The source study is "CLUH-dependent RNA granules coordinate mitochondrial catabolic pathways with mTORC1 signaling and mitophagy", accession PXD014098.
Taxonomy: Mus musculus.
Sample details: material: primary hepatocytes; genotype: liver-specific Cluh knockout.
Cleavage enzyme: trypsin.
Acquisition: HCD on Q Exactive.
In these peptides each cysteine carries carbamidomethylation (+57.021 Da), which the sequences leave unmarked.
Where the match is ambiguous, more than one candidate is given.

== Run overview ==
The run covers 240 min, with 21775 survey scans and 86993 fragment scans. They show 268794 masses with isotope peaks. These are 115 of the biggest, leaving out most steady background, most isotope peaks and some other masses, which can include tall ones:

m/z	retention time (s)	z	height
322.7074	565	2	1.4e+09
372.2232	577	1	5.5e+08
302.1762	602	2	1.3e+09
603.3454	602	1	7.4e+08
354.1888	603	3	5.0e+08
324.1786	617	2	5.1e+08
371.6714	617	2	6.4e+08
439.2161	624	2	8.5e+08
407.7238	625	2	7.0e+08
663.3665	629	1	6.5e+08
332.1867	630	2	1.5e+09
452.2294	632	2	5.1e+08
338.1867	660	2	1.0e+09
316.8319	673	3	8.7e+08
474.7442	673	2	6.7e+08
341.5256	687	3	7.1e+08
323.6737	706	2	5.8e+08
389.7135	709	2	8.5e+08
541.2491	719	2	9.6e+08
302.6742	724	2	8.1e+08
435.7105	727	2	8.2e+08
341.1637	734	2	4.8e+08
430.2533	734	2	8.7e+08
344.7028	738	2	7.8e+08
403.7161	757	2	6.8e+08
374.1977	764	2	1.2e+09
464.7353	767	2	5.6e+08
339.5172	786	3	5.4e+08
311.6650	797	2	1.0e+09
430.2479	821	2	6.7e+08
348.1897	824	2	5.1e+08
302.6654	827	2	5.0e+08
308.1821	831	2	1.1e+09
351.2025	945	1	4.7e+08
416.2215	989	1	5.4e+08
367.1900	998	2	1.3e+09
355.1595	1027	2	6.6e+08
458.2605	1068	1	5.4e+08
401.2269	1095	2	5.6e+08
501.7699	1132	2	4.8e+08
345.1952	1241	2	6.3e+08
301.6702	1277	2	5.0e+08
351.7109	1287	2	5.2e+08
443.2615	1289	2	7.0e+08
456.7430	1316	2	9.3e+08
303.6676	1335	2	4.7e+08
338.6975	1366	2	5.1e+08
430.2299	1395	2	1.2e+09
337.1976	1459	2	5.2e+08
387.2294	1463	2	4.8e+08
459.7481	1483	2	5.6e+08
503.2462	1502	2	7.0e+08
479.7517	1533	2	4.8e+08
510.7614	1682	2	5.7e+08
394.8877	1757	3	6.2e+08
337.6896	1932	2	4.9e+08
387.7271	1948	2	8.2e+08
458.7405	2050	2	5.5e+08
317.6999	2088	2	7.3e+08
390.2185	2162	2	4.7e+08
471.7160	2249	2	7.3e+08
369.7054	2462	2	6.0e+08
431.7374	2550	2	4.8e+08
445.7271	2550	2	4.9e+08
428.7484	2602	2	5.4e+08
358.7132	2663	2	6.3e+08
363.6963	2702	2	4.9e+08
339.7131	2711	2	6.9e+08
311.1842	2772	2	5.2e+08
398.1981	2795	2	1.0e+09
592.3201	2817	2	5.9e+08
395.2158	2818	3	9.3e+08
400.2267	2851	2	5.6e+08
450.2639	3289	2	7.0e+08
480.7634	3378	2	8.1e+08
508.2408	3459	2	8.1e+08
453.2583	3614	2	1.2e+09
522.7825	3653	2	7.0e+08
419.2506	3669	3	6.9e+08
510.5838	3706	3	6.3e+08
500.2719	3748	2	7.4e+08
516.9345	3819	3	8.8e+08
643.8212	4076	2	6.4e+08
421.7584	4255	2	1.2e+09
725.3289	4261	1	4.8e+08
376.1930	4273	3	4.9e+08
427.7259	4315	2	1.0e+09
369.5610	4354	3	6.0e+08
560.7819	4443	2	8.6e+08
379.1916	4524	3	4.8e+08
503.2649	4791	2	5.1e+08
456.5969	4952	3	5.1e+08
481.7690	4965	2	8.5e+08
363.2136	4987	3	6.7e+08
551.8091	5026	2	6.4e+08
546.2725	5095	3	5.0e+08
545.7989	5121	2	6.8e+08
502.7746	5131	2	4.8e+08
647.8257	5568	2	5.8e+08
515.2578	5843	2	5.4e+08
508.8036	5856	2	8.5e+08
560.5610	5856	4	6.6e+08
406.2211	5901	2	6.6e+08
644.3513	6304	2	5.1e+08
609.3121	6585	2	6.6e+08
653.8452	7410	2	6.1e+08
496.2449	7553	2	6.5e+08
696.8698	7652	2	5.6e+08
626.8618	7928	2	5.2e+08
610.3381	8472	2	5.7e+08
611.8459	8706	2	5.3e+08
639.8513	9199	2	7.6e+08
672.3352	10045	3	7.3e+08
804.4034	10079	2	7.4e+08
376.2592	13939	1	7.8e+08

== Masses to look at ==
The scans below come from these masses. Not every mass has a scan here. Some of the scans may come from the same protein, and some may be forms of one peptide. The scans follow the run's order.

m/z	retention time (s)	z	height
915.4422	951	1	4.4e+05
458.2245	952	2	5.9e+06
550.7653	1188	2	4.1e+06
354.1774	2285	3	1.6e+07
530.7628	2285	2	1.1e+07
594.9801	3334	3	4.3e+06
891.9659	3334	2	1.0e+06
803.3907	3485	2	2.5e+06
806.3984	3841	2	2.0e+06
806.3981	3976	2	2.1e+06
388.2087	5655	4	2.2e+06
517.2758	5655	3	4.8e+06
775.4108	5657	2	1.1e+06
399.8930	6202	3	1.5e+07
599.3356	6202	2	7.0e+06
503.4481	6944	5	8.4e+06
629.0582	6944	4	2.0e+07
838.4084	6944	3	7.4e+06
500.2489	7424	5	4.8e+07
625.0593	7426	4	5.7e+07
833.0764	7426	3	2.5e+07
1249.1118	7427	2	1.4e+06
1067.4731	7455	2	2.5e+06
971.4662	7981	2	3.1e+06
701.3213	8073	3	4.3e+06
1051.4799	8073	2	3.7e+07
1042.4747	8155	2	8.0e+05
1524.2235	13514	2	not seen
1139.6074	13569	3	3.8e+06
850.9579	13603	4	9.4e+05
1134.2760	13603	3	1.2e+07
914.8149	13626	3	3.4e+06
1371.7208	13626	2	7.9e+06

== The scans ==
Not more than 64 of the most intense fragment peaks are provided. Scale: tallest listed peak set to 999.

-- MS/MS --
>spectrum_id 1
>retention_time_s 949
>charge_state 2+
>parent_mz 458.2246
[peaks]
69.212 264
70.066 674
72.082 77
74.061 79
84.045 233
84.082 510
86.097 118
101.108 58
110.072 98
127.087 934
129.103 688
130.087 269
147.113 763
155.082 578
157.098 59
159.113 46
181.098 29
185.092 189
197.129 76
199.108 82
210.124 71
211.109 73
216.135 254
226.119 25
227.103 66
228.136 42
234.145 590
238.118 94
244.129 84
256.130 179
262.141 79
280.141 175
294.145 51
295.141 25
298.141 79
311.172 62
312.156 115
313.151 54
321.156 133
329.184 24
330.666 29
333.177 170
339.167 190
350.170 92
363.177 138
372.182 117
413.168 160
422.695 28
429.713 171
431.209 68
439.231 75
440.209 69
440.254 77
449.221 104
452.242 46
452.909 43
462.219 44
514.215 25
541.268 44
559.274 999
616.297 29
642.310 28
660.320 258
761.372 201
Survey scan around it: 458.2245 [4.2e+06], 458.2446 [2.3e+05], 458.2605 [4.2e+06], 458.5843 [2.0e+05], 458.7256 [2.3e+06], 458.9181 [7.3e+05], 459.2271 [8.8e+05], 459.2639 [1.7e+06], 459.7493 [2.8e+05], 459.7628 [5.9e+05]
Assignments: 70.066 imm P; 74.061 imm T; 84.045 imm E-H2O; 84.082 imm K-NH3; 101.108 imm K; 127.087 a2; 129.103 y1-H2O; 130.087 y1-NH3; 147.113 y1; 155.082 b2; 181.098 int PT-H2O; 199.108 int PT; 227.103 int PE; 228.136 a3; 238.118 b3-H2O; 244.129 y2-H2O; 256.130 b3; 262.141 y2; 280.141 y5(2+); 298.141 int PEA; 330.666 y6(2+); 333.177 y3; 339.167 b4-H2O; 372.182 y7-H2O(2+); 413.168 int PEAD; 429.713 y8(2+); 449.221 prec-H2O(2+); 462.219 y4; 541.268 y5-H2O; 559.274 y5; 642.310 y6-H2O; 660.320 y6; 761.372 y7
Top candidate: GPTTPEADK, probability 99%

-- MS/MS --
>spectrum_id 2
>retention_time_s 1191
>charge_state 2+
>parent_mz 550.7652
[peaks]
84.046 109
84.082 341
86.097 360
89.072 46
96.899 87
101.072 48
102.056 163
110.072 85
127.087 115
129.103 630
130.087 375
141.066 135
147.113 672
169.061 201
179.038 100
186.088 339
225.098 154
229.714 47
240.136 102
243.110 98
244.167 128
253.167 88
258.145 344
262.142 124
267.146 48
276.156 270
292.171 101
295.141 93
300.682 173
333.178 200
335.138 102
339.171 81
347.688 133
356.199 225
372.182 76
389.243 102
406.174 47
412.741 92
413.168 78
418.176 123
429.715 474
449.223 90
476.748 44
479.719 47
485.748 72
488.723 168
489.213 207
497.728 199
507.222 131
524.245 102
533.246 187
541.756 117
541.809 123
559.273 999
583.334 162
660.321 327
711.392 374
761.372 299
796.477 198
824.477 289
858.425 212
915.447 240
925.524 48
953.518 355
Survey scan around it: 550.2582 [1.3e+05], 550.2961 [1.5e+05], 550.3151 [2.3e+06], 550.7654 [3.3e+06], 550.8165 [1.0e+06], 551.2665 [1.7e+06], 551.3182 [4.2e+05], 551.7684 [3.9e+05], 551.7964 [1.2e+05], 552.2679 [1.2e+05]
Compared with scan 1, the neutral mass is about 185.08 Da heavier. Shared peaks include scan 1's y1, y2, y3, y5, y6, y7 and y8(2+).
Assignments: 84.046 imm E-H2O; 84.082 imm K-NH3; 102.056 imm E; 129.103 y1-H2O; 130.087 y1-NH3; 147.113 y1; 169.061 b2-NH3; 186.088 b2; 225.098 b3-H2O; 243.110 b3; 262.142 y2; 333.178 y3; 372.182 y7-H2O(2+); 413.168 int PEAD; 429.715 y8(2+); 449.223 y9-H2O(2+); 524.245 b6-H2O; 541.756 prec-H2O(2+); 559.273 y5; 660.321 y6; 761.372 y7; 858.425 y8; 915.447 y9
Top candidate: ANGPTTPEADK, probability 99%

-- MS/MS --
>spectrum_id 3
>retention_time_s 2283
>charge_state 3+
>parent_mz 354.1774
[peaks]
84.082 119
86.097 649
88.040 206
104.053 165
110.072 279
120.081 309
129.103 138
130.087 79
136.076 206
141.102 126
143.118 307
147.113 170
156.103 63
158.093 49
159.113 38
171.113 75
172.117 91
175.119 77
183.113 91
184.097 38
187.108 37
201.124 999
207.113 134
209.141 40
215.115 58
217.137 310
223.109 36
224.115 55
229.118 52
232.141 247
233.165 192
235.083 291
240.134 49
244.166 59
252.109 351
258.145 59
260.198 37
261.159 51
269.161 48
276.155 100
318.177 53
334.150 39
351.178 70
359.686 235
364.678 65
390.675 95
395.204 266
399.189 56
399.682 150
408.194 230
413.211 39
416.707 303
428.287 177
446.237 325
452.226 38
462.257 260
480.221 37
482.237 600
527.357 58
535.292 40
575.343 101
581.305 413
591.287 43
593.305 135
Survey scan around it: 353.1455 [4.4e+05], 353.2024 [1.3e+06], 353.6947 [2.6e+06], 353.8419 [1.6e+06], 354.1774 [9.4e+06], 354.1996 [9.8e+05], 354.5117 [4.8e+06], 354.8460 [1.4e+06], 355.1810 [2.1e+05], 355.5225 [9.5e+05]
Assignments: 86.097 imm L/I; 88.040 a1; 110.072 imm H; 136.076 imm Y; 158.093 y1-NH3; 159.113 int VS-CO; 175.119 y1; 187.108 int VS; 201.124 a2; 215.115 y2-NH3; 224.115 int NH-CO; 229.118 b2; 232.141 y2; 252.109 int NH; 351.178 int NHV; 359.686 y6(2+); 395.204 y3; 408.194 y7-NH3(2+); 416.707 y7(2+); 452.226 a4; 480.221 b4; 482.237 y4; 581.305 y5
Top candidate: N[+0.9840]LNHVSYGR, probability 98%

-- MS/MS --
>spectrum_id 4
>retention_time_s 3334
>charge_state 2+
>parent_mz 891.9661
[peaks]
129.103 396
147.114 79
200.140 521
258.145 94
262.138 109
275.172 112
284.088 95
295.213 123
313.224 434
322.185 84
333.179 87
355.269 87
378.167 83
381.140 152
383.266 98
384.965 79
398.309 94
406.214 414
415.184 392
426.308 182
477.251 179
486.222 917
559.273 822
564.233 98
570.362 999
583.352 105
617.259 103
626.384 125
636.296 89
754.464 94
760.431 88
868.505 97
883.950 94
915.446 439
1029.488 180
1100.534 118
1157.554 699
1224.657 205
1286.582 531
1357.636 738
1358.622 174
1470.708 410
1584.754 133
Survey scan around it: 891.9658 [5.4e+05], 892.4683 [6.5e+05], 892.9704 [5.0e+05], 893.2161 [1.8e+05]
Relative to scan 2, the neutral mass is about 682.40 Da heavier. The peaks in common include scan 2's y1, y2, y3, y5 and y9. Shifted by that mass: that scan's b2 to 868.505 (b9 here).
Assignments: 129.103 y1-H2O; 147.114 y1; 200.140 b2; 262.138 y2; 295.213 b3-H2O; 313.224 b3; 333.179 y3; 355.269 int KII; 426.308 b4; 559.273 y5; 626.384 b6; 868.505 b9; 915.446 y9; 1029.488 y10; 1100.534 y11; 1157.554 y12; 1224.657 b13; 1286.582 y13; 1357.636 y14; 1470.708 y15
Top candidate: AKIIAEGANGPTTPEADK, probability 99%

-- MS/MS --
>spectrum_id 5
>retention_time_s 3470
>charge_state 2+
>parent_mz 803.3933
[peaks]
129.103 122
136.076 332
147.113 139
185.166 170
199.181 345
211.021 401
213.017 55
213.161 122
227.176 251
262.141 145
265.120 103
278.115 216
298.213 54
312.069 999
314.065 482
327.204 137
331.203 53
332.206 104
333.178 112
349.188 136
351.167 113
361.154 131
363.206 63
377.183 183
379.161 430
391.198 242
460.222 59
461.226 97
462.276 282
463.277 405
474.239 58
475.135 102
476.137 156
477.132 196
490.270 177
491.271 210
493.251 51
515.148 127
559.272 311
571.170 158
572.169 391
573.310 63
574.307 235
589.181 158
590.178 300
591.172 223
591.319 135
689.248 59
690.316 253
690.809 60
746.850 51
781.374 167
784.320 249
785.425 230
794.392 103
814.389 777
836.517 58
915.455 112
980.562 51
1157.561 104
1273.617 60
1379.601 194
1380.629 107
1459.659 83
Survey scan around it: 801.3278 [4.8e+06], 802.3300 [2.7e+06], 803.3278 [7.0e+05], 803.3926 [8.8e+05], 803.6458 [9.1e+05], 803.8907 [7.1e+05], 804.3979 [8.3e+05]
Relative to scan 4, this peptide measures about 177.15 Da lighter. The peaks in common include scan 4's y1, y2, y3, y5, y9 and y12.
Assignments: 129.103 y1-H2O; 147.113 y1; 199.181 a2; 227.176 b2; 262.141 y2; 298.213 b3; 333.178 y3; 559.272 y5; 690.316 y14(2+); 746.850 y15(2+); 794.392 prec-H2O(2+); 915.455 y9; 1157.561 y12; 1273.617 b13; 1379.601 y14; 1459.659 b15
Top candidate: IIAEGANGPTTPEADK and a sodium ion in place of a proton (+21.982 Da), position not fixed by the fragments, probability 90%

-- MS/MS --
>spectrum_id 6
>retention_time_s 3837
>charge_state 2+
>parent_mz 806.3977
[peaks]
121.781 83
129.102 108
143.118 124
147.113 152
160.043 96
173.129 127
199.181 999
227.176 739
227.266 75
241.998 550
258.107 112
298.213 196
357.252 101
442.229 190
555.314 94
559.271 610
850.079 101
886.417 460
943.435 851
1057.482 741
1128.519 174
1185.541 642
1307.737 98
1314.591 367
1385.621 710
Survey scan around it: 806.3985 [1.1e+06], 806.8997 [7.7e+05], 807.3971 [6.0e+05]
Assignments: 129.102 y1-H2O; 147.113 y1; 199.181 a2; 227.176 b2; 258.107 int AEG; 298.213 b3; 555.314 b6; 559.271 y5; 886.417 y8; 943.435 y9; 1057.482 y10; 1128.519 y11; 1185.541 y12; 1314.591 y13; 1385.621 y14
Top candidate: IIAEGANGPT[+27.9949]TPEADK, probability 45%; IIAEGANGPTT[+27.9949]PEADK, probability 45%
The doubt is over which residue is modified.

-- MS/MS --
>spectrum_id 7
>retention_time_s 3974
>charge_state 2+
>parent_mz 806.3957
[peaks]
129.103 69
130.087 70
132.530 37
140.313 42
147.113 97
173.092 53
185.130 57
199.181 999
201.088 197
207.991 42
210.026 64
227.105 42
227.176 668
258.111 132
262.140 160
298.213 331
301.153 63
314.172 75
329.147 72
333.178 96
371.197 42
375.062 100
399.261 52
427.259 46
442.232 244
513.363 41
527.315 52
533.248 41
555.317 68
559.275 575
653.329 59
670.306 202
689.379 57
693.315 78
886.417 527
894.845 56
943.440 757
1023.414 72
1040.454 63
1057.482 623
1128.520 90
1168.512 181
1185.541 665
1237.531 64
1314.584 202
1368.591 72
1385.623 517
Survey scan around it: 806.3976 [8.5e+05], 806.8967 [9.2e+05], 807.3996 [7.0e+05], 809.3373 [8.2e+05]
Against scan 5, this peptide measures about 6.00 Da heavier. Recurring here: that scan's b2, b3, y1, y2, y3 and y5. Moved by the same mass, divided by the ion's charge: scan 5's y14 to 1385.623, y14(2+) to 693.315.
Assignments: 129.103 y1-H2O; 130.087 y1-NH3; 147.113 y1; 173.092 int AE-CO; 185.130 int IA; 199.181 a2; 201.088 int AE; 227.105 int T[+27.9949]P; 227.176 b2; 258.111 int AEG; 262.140 y2; 298.213 b3; 314.172 int IAE; 329.147 int AEGA; 333.178 y3; 399.261 a4; 427.259 b4; 555.317 b6; 559.275 y5; 670.306 y6-H2O; 693.315 y14(2+); 886.417 y8; 943.440 y9; 1040.454 y10-NH3; 1057.482 y10; 1128.520 y11; 1168.512 y12-NH3; 1185.541 y12; 1314.584 y13; 1368.591 y14-NH3; 1385.623 y14
Top candidate: IIAEGANGPTT[+27.9949]PEADK, probability 60%; IIAEGANGPT[+27.9949]TPEADK, probability 30%
The doubt is over which residue is modified.

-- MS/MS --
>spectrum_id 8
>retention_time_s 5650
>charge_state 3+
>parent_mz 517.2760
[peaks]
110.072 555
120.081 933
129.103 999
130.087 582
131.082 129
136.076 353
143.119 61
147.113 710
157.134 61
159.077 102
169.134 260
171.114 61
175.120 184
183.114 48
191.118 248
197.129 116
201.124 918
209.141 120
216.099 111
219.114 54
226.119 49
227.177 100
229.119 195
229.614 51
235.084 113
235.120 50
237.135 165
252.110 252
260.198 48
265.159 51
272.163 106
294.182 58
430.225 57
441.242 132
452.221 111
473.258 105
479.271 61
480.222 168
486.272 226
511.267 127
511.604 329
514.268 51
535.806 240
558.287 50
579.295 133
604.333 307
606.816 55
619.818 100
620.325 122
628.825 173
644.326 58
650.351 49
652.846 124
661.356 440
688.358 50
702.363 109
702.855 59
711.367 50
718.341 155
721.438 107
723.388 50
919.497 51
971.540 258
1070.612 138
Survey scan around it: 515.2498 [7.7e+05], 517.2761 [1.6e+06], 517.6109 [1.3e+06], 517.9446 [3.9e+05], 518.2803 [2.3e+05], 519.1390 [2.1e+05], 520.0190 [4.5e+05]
Relative to scan 3, the neutral mass is about 489.30 Da heavier. Shared peaks include scan 3's b2 and b4. Shifted by that mass, divided by the ion's charge: scan 3's y2 to 721.438 (y6 here), y4 to 971.540 (y8 here), y5 to 1070.612 (y9 here), y6(2+) to 604.333 (y10(2+) here), y7(2+) to 661.356 (y11(2+) here).
Assignments: 110.072 imm H; 120.081 imm F; 129.103 y1-H2O; 130.087 y1-NH3; 136.076 imm Y; 147.113 y1; 201.124 a2; 209.141 int HV-CO; 229.119 b2; 237.135 int HV; 252.110 int NH; 294.182 y2; 441.242 y11(3+); 480.222 b4; 486.272 y8(2+); 511.604 prec-NH3(3+); 535.806 y9(2+); 579.295 b5; 604.333 y10(2+); 619.818 b11-H2O(2+); 620.325 b11-H2O(2+) 13C; 628.825 b11(2+); 652.846 y11-NH3(2+); 661.356 y11(2+); 702.363 b12(2+); 721.438 y6; 971.540 y8; 1070.612 y9
Top candidate: N[+0.9840]LNHVSYGRLTFK, probability 98%

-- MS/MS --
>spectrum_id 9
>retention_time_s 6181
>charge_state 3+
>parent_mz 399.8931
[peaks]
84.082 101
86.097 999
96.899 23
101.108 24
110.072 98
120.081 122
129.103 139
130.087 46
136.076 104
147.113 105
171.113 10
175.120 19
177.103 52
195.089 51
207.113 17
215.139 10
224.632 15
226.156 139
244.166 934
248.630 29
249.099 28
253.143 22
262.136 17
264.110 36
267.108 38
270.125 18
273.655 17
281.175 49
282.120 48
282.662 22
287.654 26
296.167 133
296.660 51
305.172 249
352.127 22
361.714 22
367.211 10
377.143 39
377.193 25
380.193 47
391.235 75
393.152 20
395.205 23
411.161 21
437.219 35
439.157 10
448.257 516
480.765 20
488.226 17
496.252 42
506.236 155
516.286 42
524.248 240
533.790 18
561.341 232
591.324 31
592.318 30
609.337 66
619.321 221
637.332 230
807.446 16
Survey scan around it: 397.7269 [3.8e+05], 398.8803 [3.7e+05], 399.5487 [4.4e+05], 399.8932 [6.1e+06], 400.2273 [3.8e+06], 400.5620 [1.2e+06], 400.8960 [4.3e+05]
Assignments: 84.082 imm K-NH3; 86.097 imm L/I; 101.108 imm K; 110.072 imm H; 120.081 imm F; 129.103 y1-H2O; 130.087 y1-NH3; 147.113 y1; 171.113 int LG; 195.089 int HG; 215.139 a2; 224.632 y4(2+); 226.156 y2-H2O; 244.166 y2; 264.110 int HGS-H2O; 267.108 int Q[+0.9840]H; 281.175 y5(2+); 282.120 int HGS; 380.193 b3; 391.235 y3; 395.205 int HGSI; 411.161 int Q[+0.9840]HGS; 437.219 b4; 448.257 y4; 496.252 a5; 506.236 b5-H2O; 524.248 b5; 533.790 y10-H2O(2+); 561.341 y5; 609.337 a6; 619.321 b6-H2O; 637.332 b6; 807.446 b8
Top candidate: LQ[+0.9840]HGSILGFPK, probability 98%

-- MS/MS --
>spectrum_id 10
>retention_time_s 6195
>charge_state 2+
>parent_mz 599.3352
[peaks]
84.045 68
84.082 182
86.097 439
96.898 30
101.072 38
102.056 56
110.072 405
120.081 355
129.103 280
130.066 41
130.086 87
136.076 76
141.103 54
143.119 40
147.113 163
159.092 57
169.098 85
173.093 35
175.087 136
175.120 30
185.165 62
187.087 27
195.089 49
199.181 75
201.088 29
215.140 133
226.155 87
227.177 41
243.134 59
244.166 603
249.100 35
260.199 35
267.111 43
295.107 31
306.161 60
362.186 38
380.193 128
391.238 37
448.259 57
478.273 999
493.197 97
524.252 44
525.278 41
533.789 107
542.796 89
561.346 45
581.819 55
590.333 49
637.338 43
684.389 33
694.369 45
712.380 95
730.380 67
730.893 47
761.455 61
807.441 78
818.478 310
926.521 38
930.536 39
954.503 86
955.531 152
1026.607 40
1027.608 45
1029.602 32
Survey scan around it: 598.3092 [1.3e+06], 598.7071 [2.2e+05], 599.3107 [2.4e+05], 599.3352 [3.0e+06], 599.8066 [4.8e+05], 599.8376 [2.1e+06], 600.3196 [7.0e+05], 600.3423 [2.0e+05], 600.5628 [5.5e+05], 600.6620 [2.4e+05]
Same neutral mass as scan 9, in a different charge state and at about the same time. The peaks in common include that scan's b5, b6, b8, y1, y2, y3, y4 and y5.
Assignments: 84.082 imm K-NH3; 86.097 imm L/I; 110.072 imm H; 120.081 imm F; 129.103 y1-H2O; 130.086 y1-NH3; 147.113 y1; 195.089 int HG; 199.181 int IL-CO; 215.140 a2; 226.155 y2-H2O; 227.177 int IL; 243.134 b2; 244.166 y2; 267.111 int Q[+0.9840]H; 362.186 b3-H2O; 380.193 b3; 391.238 y3; 448.259 y4; 478.273 y9(2+); 524.252 b5; 533.789 y10-H2O(2+); 542.796 y10(2+); 561.346 y5; 590.333 prec-H2O(2+); 637.338 b6; 761.455 y7; 807.441 b8; 818.478 y8; 954.503 b9; 955.531 y9
Top candidate: LQ[+0.9840]HGSILGFPK, probability 99%

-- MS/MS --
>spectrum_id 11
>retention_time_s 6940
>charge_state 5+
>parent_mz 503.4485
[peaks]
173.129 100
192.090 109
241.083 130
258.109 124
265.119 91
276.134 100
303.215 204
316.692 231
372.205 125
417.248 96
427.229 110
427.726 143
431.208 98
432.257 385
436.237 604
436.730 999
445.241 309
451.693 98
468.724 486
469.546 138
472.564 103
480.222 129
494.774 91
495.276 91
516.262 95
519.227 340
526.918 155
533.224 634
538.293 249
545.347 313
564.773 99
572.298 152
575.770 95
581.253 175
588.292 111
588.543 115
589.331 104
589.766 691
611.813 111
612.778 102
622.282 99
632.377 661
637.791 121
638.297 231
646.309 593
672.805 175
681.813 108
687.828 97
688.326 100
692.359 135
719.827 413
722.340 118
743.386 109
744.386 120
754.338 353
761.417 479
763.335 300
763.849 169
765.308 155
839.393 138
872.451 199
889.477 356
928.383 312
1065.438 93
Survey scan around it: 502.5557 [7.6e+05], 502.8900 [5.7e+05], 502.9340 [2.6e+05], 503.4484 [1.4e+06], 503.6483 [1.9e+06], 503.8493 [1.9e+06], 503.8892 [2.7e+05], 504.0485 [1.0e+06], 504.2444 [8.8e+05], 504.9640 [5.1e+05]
Assignments: 258.109 int QE; 265.119 a2; 303.215 y2; 316.692 y5(2+); 372.205 y6-H2O(2+); 431.208 b10(3+); 432.257 y3; 436.237 y7-H2O(2+); 436.730 y7-NH3(2+); 445.241 y7(2+); 480.222 b11(3+); 494.774 y8(2+); 495.276 y8(2+) 13C; 533.224 b8(2+); 538.293 y9(2+); 545.347 y4; 581.253 b9-NH3(2+); 589.766 b9(2+); 611.813 y10(2+); 632.377 y5; 637.791 b10-NH3(2+); 646.309 b10(2+); 719.827 b11(2+); 744.386 y6-NH3; 754.338 b12-H2O(2+); 761.417 y6; 763.335 b12(2+); 872.451 y7-NH3; 889.477 y7; 928.383 b7; 1065.438 b8
Top candidate: YERDSNYHLLM[+15.9949]SVQESLERK, probability 99%

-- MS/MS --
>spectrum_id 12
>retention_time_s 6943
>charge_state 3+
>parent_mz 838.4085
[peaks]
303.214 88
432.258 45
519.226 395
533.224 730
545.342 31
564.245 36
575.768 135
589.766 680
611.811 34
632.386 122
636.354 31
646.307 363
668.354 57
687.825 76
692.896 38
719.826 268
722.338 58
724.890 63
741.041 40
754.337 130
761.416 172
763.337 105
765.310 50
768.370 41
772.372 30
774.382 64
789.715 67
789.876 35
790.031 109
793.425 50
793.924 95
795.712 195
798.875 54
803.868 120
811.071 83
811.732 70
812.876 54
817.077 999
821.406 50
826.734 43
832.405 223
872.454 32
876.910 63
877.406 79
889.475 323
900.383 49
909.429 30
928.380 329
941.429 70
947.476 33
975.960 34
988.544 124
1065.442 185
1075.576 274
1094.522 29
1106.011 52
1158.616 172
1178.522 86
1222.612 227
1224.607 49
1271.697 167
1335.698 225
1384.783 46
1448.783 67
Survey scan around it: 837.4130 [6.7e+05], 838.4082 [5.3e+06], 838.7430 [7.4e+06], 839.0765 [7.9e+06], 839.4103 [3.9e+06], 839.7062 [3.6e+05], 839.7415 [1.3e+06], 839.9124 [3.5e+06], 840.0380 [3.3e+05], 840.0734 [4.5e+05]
The same neutral mass as scan 11, at another charge and at about the same time. The peaks in common include scan 11's b11(2+), b12(2+), y2, y3, y4, y6, y7 and y10(2+).
Assignments: 303.214 y2; 432.258 y3; 533.224 b8(2+); 545.342 y4; 564.245 b4; 589.766 b9(2+); 611.811 y10(2+); 636.354 y11-CH4SO(2+); 646.307 b10(2+); 668.354 y11(2+); 692.896 y12-CH4SO(2+); 719.826 b11(2+); 724.890 y12(2+); 741.041 y18(3+); 754.337 b12-H2O(2+); 761.416 y6; 763.337 b12(2+); 765.310 b6; 793.425 y13(2+); 793.924 y13(2+) 13C; 803.868 b13-H2O(2+); 812.876 b13(2+); 817.077 prec-CH4SO(3+); 832.405 prec-H2O(3+); 872.454 y7-NH3; 876.910 b14(2+); 877.406 b14(2+) 13C; 889.475 y7; 900.383 a7; 928.380 b7; 941.429 b15(2+); 988.544 y8; 1065.442 b8; 1075.576 y9; 1106.011 b18(2+); 1158.616 y10-CH4SO; 1178.522 b9; 1222.612 y10; 1271.697 y11-CH4SO; 1335.698 y11; 1384.783 y12-CH4SO; 1448.783 y12
Top candidate: YERDSNYHLLM[+15.9949]SVQESLERK, probability 99%

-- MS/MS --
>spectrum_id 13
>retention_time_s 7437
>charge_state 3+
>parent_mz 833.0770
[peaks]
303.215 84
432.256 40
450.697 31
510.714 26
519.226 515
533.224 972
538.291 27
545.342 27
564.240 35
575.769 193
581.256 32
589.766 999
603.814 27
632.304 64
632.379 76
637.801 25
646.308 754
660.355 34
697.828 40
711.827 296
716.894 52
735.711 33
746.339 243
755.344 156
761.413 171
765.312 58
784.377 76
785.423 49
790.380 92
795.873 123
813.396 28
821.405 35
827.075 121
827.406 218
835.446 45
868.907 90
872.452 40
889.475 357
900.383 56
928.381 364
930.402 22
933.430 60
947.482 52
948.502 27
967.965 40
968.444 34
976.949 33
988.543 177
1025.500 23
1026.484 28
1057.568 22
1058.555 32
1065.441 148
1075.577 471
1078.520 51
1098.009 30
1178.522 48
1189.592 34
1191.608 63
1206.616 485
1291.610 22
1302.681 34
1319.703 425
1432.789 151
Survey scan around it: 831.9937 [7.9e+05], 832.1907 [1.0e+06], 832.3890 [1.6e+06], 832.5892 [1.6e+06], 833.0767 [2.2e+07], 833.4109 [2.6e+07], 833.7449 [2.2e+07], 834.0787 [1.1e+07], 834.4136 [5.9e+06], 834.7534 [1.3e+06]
Relative to scan 12, the neutral mass is about 15.99 Da lighter. Recurring here: that scan's b10(2+), y2, y3, y4, y6, y7, y8 and y9. Moved by the same mass, divided by the ion's charge: scan 12's b11(2+) to 711.827, b12(2+) to 755.344, b14(2+) to 868.907, b15(2+) to 933.430, b18(2+) to 1098.009.
Assignments: 303.215 y2; 432.256 y3; 533.224 b8(2+); 538.291 y9(2+); 545.342 y4; 564.240 b4; 581.256 b9-NH3(2+); 589.766 b9(2+); 603.814 y10(2+); 632.379 y5; 637.801 b10-NH3(2+); 646.308 b10(2+); 660.355 y11(2+); 711.827 b11(2+); 716.894 y12(2+); 735.711 y18(3+); 746.339 b12-H2O(2+); 755.344 b12(2+); 761.413 y6; 765.312 b6; 785.423 y13(2+); 795.873 b13-H2O(2+); 827.075 prec-H2O(3+); 827.406 prec-NH3(3+); 868.907 b14(2+); 872.452 y7-NH3; 889.475 y7; 900.383 a7; 928.381 b7; 933.430 b15(2+); 976.949 b16(2+); 988.543 y8; 1057.568 y9-H2O; 1058.555 y9-NH3; 1065.441 b8; 1075.577 y9; 1098.009 b18(2+); 1178.522 b9; 1189.592 y10-NH3; 1206.616 y10; 1291.610 b10; 1302.681 y11-NH3; 1319.703 y11; 1432.789 y12
Top candidate: YERDSNYHLLMSVQESLERK, probability 99%

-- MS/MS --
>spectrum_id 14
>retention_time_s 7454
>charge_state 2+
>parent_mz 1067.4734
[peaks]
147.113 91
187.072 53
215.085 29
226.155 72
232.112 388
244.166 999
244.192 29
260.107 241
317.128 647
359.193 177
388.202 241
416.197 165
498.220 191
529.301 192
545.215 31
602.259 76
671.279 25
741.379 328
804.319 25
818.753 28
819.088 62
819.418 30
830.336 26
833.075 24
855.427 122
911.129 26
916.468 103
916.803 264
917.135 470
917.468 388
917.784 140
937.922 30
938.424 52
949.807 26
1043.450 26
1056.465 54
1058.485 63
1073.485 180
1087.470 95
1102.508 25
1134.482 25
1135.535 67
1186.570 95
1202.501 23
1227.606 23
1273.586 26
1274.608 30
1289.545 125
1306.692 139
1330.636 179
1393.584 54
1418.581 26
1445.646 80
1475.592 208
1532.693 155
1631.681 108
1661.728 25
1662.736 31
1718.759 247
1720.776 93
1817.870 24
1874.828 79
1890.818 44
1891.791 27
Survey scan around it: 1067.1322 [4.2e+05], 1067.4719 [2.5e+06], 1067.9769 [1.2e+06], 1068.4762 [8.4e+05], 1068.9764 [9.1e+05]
Assignments: 147.113 y1; 187.072 int GE; 226.155 y2-H2O; 232.112 a2; 244.166 y2; 260.107 b2; 317.128 b3; 359.193 y3; 388.202 a4; 416.197 b4; 498.220 int PDGID; 529.301 y5; 602.259 b6; 671.279 b7-H2O; 741.379 y7; 804.319 b8; 855.427 y8; 937.922 y18(2+); 938.424 y18(2+) 13C; 1043.450 b11-H2O; 1056.465 y9-NH3; 1058.485 prec-H2O(2+); 1073.485 y9; 1186.570 y10; 1273.586 y11; 1330.636 y12; 1393.584 b13; 1445.646 y13; 1532.693 y14; 1661.728 y15; 1662.736 y15 13C; 1718.759 y16; 1874.828 y18; 1890.818 b18
Top candidate: CVGVGESDGSIW[+31.9898]NPDGIDPK, probability 90%

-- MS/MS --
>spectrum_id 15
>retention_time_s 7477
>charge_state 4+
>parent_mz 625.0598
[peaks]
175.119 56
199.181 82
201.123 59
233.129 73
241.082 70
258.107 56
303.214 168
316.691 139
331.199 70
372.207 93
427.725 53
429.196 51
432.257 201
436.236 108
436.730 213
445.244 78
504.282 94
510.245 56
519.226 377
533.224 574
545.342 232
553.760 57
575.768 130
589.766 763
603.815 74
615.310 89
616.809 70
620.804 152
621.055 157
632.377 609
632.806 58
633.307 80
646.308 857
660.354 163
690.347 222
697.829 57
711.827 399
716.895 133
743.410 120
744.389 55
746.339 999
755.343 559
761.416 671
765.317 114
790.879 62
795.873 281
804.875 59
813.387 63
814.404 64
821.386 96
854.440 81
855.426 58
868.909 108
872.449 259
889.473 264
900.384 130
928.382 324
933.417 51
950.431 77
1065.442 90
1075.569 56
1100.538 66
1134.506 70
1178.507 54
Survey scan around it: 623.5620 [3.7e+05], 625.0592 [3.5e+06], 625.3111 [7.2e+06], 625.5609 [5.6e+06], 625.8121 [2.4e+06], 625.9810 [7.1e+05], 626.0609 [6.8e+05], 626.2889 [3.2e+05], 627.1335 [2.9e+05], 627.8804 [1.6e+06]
Same neutral mass as scan 13, in a different charge state. Shared peaks include scan 13's y4, y5, y6, y7, y9, y10(2+), y11(2+) and y12(2+).
Assignments: 201.123 int SL; 258.107 int QE; 303.214 y2; 316.691 y5(2+); 372.207 y6-H2O(2+); 432.257 y3; 436.236 y7-H2O(2+); 436.730 y7-NH3(2+); 445.244 y7(2+); 533.224 b8(2+); 545.342 y4; 589.766 b9(2+); 603.815 y10(2+); 620.804 prec-NH3(4+); 621.055 prec-NH3(4+) 13C; 632.377 y5; 646.308 b10(2+); 660.354 y11(2+); 711.827 b11(2+); 716.895 y12(2+); 743.410 y6-H2O; 744.389 y6-NH3; 746.339 b12-H2O(2+); 755.343 b12(2+); 761.416 y6; 765.317 b6; 795.873 b13-H2O(2+); 804.875 b13(2+); 868.909 b14(2+); 872.449 y7-NH3; 889.473 y7; 900.384 a7; 928.382 b7; 1065.442 b8; 1075.569 y9
Top candidate: YERDSNYHLLMSVQESLERK, probability 99%

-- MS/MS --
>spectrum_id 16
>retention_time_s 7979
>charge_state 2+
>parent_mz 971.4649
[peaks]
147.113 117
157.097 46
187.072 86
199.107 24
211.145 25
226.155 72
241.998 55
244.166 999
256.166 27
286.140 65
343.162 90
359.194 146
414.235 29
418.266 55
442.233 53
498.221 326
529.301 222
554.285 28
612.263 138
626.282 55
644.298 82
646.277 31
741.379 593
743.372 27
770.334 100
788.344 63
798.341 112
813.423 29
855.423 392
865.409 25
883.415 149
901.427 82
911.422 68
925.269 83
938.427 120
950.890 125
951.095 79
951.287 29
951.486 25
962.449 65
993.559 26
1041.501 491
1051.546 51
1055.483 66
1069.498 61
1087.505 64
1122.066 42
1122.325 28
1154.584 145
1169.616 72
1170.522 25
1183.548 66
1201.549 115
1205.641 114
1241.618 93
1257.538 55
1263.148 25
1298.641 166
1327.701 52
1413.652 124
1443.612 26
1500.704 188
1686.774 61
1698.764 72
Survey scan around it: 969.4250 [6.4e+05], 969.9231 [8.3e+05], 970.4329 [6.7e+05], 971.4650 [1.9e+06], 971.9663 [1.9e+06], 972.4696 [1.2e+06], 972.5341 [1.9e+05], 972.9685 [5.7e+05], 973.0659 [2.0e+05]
Against scan 14, the neutral mass is about 192.02 Da lighter. The peaks in common include that scan's y1, y2, y3, y5, y7 and y8. Shifted by that mass: that scan's b13 to 1201.549 (b12 here), b18 to 1698.764 (b17 here).
Assignments: 147.113 y1; 157.097 b2; 187.072 int GE; 226.155 y2-H2O; 244.166 y2; 256.166 b3; 286.140 int VGE; 343.162 int GVGE; 359.194 y3; 414.235 a5; 442.233 b5; 498.221 int PDGID; 529.301 y5; 626.282 b7-H2O; 741.379 y7; 770.334 b9-H2O; 788.344 b9; 855.423 y8; 883.415 b10-H2O; 901.427 b10; 1041.501 y9; 1069.498 b11-H2O; 1087.505 b11; 1154.584 y10; 1183.548 b12-H2O; 1201.549 b12; 1241.618 y11; 1298.641 y12; 1500.704 y14; 1686.774 y16; 1698.764 b17
Top candidate: VGVGESDGSIWNPDGIDPK, probability 99%

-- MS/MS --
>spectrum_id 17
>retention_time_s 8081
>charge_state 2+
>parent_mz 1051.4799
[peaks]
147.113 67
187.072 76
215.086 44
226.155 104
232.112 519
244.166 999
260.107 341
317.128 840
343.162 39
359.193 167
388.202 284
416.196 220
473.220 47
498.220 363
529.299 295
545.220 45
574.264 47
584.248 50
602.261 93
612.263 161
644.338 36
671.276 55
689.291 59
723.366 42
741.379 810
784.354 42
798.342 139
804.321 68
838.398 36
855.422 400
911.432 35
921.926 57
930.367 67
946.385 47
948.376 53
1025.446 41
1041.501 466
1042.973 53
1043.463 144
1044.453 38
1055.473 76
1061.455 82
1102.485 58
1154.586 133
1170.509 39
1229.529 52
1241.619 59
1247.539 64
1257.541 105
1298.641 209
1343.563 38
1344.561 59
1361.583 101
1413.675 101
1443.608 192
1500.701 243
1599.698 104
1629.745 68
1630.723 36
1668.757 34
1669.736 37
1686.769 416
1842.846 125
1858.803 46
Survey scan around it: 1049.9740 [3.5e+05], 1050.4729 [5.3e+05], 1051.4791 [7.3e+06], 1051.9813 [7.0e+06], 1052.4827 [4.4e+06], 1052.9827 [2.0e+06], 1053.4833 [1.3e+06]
Relative to scan 14, this peptide measures about 31.99 Da lighter. Recurring here: scan 14's b6, b8, y1, y2, y3, y5, y7 and y8. Moved by the same mass: scan 14's b13 to 1361.583, b18 to 1858.803, y9 to 1041.501, y10 to 1154.586, y11 to 1241.619.
Assignments: 147.113 y1; 187.072 int GE; 226.155 y2-H2O; 232.112 a2; 244.166 y2; 260.107 b2; 317.128 b3; 343.162 int GVGE; 359.193 y3; 388.202 a4; 416.196 b4; 473.220 b5; 498.220 int PDGID; 529.299 y5; 574.264 a6; 584.248 b6-H2O; 602.261 b6; 671.276 b7-H2O; 689.291 b7; 723.366 y7-H2O; 741.379 y7; 804.321 b8; 838.398 y8-NH3; 855.422 y8; 921.926 y18(2+); 930.367 b10-H2O; 948.376 b10; 1041.501 y9; 1042.973 prec-NH3(2+); 1061.455 b11; 1154.586 y10; 1229.529 b12-H2O; 1241.619 y11; 1247.539 b12; 1298.641 y12; 1343.563 b13-H2O; 1344.561 b13-NH3; 1361.583 b13; 1413.675 y13; 1500.701 y14; 1629.745 y15; 1668.757 y16-H2O; 1669.736 y16-NH3; 1686.769 y16; 1842.846 y18; 1858.803 b18
Top candidate: CVGVGESDGSIWNPDGIDPK, probability 99%

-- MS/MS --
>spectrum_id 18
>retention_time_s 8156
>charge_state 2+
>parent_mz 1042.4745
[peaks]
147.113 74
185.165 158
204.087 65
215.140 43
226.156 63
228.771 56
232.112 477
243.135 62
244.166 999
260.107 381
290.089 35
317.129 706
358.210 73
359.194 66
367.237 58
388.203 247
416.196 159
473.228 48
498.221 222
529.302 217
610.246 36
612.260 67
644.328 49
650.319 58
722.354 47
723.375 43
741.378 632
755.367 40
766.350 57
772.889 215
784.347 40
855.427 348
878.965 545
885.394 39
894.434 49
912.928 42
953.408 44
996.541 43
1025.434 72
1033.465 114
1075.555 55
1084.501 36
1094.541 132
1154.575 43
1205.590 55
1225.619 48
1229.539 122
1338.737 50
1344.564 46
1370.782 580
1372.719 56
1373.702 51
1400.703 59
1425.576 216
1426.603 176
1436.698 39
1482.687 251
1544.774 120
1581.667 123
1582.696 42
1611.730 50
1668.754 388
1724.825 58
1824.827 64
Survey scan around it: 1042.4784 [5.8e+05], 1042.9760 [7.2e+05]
Assignments: 147.113 y1; 226.156 y2-H2O; 232.112 a2; 244.166 y2; 260.107 b2; 317.129 b3; 359.194 y3; 388.203 a4; 416.196 b4; 498.221 int PDGID; 529.302 y5; 644.328 y6; 723.375 y7-H2O; 741.378 y7; 855.427 y8; 912.928 y18(2+); 1025.434 b11-H2O; 1033.465 prec-H2O(2+); 1229.539 b12; 1482.687 y14; 1611.730 y15; 1668.754 y16; 1824.827 y18
Top candidate: CVGVGESD[-18.0106]GSIWNPDGIDPK, probability 45%; CVGVGESDGS[-18.0106]IWNPDGIDPK, probability 25%; CVGVGES[-18.0106]DGSIWNPDGIDPK, probability 15%
The doubt is over which residue is modified.

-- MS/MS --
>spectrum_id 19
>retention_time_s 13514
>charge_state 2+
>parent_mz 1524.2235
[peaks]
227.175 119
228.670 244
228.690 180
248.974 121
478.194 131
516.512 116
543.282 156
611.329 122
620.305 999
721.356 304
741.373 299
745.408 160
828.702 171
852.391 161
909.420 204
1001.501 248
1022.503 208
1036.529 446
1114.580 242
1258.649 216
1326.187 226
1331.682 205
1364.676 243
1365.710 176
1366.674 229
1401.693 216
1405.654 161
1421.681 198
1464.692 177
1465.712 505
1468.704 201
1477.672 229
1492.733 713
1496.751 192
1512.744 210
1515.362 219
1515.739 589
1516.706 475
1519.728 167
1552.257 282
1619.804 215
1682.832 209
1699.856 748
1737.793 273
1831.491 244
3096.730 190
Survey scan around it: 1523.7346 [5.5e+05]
Assignments: 611.329 b6; 620.305 y6; 721.356 y7; 852.391 y8; 909.420 y9; 1001.501 b9; 1022.503 y10; 1114.580 b10; 1515.739 b14
Top candidate: GVFHGIENFINEASYM[+15.9949]SILGMTPGFGDK, probability 90%

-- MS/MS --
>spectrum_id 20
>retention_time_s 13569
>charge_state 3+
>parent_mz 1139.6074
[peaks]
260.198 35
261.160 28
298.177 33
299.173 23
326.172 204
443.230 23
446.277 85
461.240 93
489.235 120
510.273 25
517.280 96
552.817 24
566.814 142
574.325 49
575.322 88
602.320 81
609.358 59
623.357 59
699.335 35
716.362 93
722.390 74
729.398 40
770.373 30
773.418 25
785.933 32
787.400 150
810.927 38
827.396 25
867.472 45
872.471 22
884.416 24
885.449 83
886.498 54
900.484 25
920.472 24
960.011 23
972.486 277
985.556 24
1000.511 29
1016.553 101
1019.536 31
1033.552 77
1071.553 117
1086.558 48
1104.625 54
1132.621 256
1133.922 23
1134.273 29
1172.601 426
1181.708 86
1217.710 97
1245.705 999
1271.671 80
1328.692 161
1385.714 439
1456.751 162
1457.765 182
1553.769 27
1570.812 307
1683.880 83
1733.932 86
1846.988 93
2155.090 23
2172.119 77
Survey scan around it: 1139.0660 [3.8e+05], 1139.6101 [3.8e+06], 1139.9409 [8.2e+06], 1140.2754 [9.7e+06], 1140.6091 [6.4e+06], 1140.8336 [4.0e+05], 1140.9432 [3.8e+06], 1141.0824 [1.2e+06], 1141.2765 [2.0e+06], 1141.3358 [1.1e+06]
Assignments: 260.198 y2; 261.160 b2; 299.173 int LNA; 326.172 int IPD; 443.230 y6(2+); 446.277 y3; 489.235 int PDLY; 517.280 b8(2+); 566.814 b9(2+); 575.322 y4; 602.320 int PDLYL; 623.357 b10(2+); 716.362 int PDLYLN; 722.390 y5; 729.398 b12(2+); 785.933 b13(2+); 867.472 b14(2+); 885.449 y6; 972.486 y7; 1016.553 b17(2+); 1033.552 b8; 1071.553 y8; 1086.558 y19(2+); 1104.625 a9; 1132.621 b9; 1133.922 prec-NH3(3+); 1172.601 y9; 1181.708 b10-CH4SO; 1217.710 a10; 1245.705 b10; 1271.671 y10; 1328.692 y11; 1385.714 y12; 1456.751 y13; 1457.765 y13 13C; 1553.769 y14-NH3; 1683.880 y15; 1733.932 b14; 2155.090 y19-NH3; 2172.119 y19
Top candidate: IFLERNIM[+15.9949]VIPDLYLNAGGVTVSYFEWLK, probability 99%

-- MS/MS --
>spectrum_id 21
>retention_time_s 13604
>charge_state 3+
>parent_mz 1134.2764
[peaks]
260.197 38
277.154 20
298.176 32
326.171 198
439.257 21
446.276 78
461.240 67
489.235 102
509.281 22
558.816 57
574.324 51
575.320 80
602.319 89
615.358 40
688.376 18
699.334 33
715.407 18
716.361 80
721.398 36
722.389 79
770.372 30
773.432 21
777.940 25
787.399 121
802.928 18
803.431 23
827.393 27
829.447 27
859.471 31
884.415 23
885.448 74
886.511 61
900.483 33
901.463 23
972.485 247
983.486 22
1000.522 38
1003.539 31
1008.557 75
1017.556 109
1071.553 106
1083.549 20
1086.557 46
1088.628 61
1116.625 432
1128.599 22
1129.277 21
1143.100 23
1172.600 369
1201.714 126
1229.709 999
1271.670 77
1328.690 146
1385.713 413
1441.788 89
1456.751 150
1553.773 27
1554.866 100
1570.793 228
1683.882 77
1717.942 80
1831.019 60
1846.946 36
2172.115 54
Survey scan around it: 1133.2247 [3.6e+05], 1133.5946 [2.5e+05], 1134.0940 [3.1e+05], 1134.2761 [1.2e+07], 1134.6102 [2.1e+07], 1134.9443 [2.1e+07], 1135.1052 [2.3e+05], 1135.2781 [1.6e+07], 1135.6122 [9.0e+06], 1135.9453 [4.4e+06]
Relative to scan 20, this peptide measures about 15.99 Da lighter. Shared peaks include that scan's y9, y10, y11, y12, y13, y15, y19 and y19(2+). Shifted by that mass, divided by the ion's charge: that scan's b8 to 1017.556, b8(2+) to 509.281, b9 to 1116.625, b9(2+) to 558.816, b10 to 1229.709.
Assignments: 260.197 y2; 277.154 int LY; 326.171 int IPD; 439.257 int IPDL; 446.276 y3; 489.235 int PDLY; 509.281 b8(2+); 558.816 b9(2+); 575.320 y4; 602.319 int PDLYL; 615.358 b10(2+); 716.361 int PDLYLN; 721.398 b12(2+); 722.389 y5; 773.432 b6; 777.940 b13(2+); 859.471 b14(2+); 885.448 y6; 886.511 b7; 972.485 y7; 1000.522 b8-NH3; 1008.557 b17(2+); 1017.556 b8; 1071.553 y8; 1086.557 y19(2+); 1088.628 a9; 1116.625 b9; 1128.599 prec-NH3(3+); 1143.100 y20(2+); 1172.600 y9; 1201.714 a10; 1229.709 b10; 1271.670 y10; 1328.690 y11; 1385.713 y12; 1441.788 b12; 1456.751 y13; 1553.773 y14-NH3; 1554.866 b13; 1570.793 y14; 1683.882 y15; 1717.942 b14; 1831.019 b15; 1846.946 y16; 2172.115 y19
Top candidate: IFLERNIMVIPDLYLNAGGVTVSYFEWLK, probability 99%

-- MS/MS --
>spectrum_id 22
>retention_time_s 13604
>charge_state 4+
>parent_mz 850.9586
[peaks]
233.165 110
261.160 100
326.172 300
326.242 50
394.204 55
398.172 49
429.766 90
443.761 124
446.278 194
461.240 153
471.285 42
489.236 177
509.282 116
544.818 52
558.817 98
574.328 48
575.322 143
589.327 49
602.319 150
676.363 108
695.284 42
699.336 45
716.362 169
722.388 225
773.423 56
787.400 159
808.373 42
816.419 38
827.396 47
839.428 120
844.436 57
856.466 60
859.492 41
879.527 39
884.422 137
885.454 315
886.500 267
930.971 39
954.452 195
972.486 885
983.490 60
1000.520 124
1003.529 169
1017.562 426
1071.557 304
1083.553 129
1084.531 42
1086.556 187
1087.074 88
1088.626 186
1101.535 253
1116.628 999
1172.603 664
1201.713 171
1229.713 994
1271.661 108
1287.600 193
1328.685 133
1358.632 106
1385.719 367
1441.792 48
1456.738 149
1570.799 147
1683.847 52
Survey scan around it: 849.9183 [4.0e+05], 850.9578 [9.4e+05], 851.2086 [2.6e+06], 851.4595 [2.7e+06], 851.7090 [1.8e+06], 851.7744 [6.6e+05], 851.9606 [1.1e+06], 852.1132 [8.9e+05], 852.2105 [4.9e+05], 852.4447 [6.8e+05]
The same neutral mass as scan 21, at another charge and at about the same time. Recurring here: that scan's y8, y9, y10, y11, y12, y13, y14 and y19(2+).
Assignments: 233.165 a2; 261.160 b2; 326.172 int IPD; 398.172 int SYF; 443.761 b7(2+); 446.278 y3; 489.236 int PDLY; 509.282 b8(2+); 558.817 b9(2+); 575.322 y4; 602.319 int PDLYL; 716.362 int PDLYLN; 722.388 y5; 773.423 b6; 885.454 y6; 972.486 y7; 1000.520 b8-NH3; 1017.562 b8; 1071.557 y8; 1086.556 y19(2+); 1088.626 a9; 1116.628 b9; 1172.603 y9; 1201.713 a10; 1229.713 b10; 1271.661 y10; 1328.685 y11; 1385.719 y12; 1441.792 b12; 1456.738 y13; 1570.799 y14
Top candidate: IFLERNIMVIPDLYLNAGGVTVSYFEWLK, probability 99%
Likely also present: VLILGSGGLSIGQAGEFDYSGSQAVK/3 at m/z 851.78, with 326.242 b3; 676.363 y7; 839.428 y8; 954.452 y9; 1358.632 y13

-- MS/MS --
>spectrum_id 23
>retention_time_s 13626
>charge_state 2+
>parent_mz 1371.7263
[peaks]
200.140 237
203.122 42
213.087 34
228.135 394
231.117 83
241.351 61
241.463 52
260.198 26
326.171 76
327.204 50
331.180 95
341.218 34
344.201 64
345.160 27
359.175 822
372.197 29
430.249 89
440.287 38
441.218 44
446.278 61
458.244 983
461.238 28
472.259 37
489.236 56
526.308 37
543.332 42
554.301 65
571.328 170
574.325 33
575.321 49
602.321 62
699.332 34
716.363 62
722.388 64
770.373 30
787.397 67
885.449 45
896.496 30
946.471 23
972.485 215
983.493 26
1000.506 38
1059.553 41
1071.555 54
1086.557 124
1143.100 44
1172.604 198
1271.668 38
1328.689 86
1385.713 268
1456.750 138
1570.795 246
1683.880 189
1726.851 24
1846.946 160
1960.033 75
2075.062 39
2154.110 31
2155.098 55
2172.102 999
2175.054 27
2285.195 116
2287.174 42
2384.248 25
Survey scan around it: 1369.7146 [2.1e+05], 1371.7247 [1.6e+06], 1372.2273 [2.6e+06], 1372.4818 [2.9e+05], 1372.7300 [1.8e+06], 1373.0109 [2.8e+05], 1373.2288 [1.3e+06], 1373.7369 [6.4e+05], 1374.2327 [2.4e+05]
Relative to scan 22, this peptide measures about 658.37 Da lighter. Recurring here: scan 22's y8, y9, y10, y11, y12, y13, y14 and y19(2+).
Assignments: 200.140 a2; 203.122 int MV-CO; 213.087 int PD; 228.135 b2; 231.117 int MV; 260.198 y2; 326.171 int IPD; 331.180 a3; 344.201 int IMV; 359.175 b3; 430.249 a4; 441.218 b4-NH3; 446.278 y3; 458.244 b4; 489.236 int PDLY; 543.332 a5; 554.301 b5-NH3; 571.328 b5; 575.321 y4; 602.321 int PDLYL; 716.363 int PDLYLN; 722.388 y5; 885.449 y6; 896.496 b8; 972.485 y7; 1059.553 b9; 1071.555 y8; 1086.557 y19(2+); 1143.100 y20(2+); 1172.604 y9; 1271.668 y10; 1328.689 y11; 1385.713 y12; 1456.750 y13; 1570.795 y14; 1683.880 y15; 1846.946 y16; 1960.033 y17; 2075.062 y18; 2154.110 y19-H2O; 2155.098 y19-NH3; 2172.102 y19; 2285.195 y20; 2384.248 y21
Top candidate: NIMVIPDLYLNAGGVTVSYFEWLK, probability 90%

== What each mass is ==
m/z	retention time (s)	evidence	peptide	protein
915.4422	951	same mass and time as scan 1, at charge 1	GPTTPEADK	Glud1
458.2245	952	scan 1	GPTTPEADK	Glud1
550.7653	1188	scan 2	ANGPTTPEADK	Glud1
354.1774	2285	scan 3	N[+0.9840]LNHVSYGR	Glud1
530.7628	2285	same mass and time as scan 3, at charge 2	N[+0.9840]LNHVSYGR	Glud1
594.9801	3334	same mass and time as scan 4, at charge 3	AKIIAEGANGPTTPEADK	Glud1
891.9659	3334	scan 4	AKIIAEGANGPTTPEADK	Glud1
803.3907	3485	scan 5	IIAEGANGPTTPEADK with a sodium ion in place of a proton (+21.982 Da); the site is not settled	Glud1
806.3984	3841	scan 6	IIAEGANGPT[+27.9949]TPEADK (site uncertain)	Glud1
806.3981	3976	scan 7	IIAEGANGPTT[+27.9949]PEADK (site uncertain)	Glud1
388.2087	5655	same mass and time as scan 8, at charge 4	N[+0.9840]LNHVSYGRLTFK	Glud1
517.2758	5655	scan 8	N[+0.9840]LNHVSYGRLTFK	Glud1
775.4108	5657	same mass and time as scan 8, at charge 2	N[+0.9840]LNHVSYGRLTFK	Glud1
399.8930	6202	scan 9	LQ[+0.9840]HGSILGFPK	Glud1
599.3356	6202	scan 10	LQ[+0.9840]HGSILGFPK	Glud1
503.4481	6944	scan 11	YERDSNYHLLM[+15.9949]SVQESLERK	Glud1
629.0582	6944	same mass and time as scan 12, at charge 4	YERDSNYHLLM[+15.9949]SVQESLERK	Glud1
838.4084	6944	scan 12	YERDSNYHLLM[+15.9949]SVQESLERK	Glud1
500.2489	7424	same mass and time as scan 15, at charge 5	YERDSNYHLLMSVQESLERK	Glud1
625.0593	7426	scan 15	YERDSNYHLLMSVQESLERK	Glud1
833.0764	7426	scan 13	YERDSNYHLLMSVQESLERK	Glud1
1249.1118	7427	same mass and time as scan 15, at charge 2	YERDSNYHLLMSVQESLERK	Glud1
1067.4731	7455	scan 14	CVGVGESDGSIW[+31.9898]NPDGIDPK	Glud1
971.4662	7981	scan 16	VGVGESDGSIWNPDGIDPK	Glud1
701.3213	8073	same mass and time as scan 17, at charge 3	CVGVGESDGSIWNPDGIDPK	Glud1
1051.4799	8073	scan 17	CVGVGESDGSIWNPDGIDPK	Glud1
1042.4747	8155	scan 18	CVGVGESD[-18.0106]GSIWNPDGIDPK (site uncertain)	Glud1
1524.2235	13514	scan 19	GVFHGIENFINEASYM[+15.9949]SILGMTPGFGDK	Glud1
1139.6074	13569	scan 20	IFLERNIM[+15.9949]VIPDLYLNAGGVTVSYFEWLK	Glud1
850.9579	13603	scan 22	IFLERNIMVIPDLYLNAGGVTVSYFEWLK	Glud1
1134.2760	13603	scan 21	IFLERNIMVIPDLYLNAGGVTVSYFEWLK	Glud1
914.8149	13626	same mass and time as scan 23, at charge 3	NIMVIPDLYLNAGGVTVSYFEWLK	Glud1
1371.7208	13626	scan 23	NIMVIPDLYLNAGGVTVSYFEWLK	Glud1

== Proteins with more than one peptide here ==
- Scans 1, 2, 3, 4, 5, 6, 7, 8, 9, 10, 11, 12, 13, 14, 15, 16, 17, 18, 19, 20, 21, 22 and 23: 13 peptides of Glutamate dehydrogenase 1, mitochondrial (Glud1, P26443). These scans cover residues 275-302, 327-346, 353-363 and 398-477 of its 558 residues.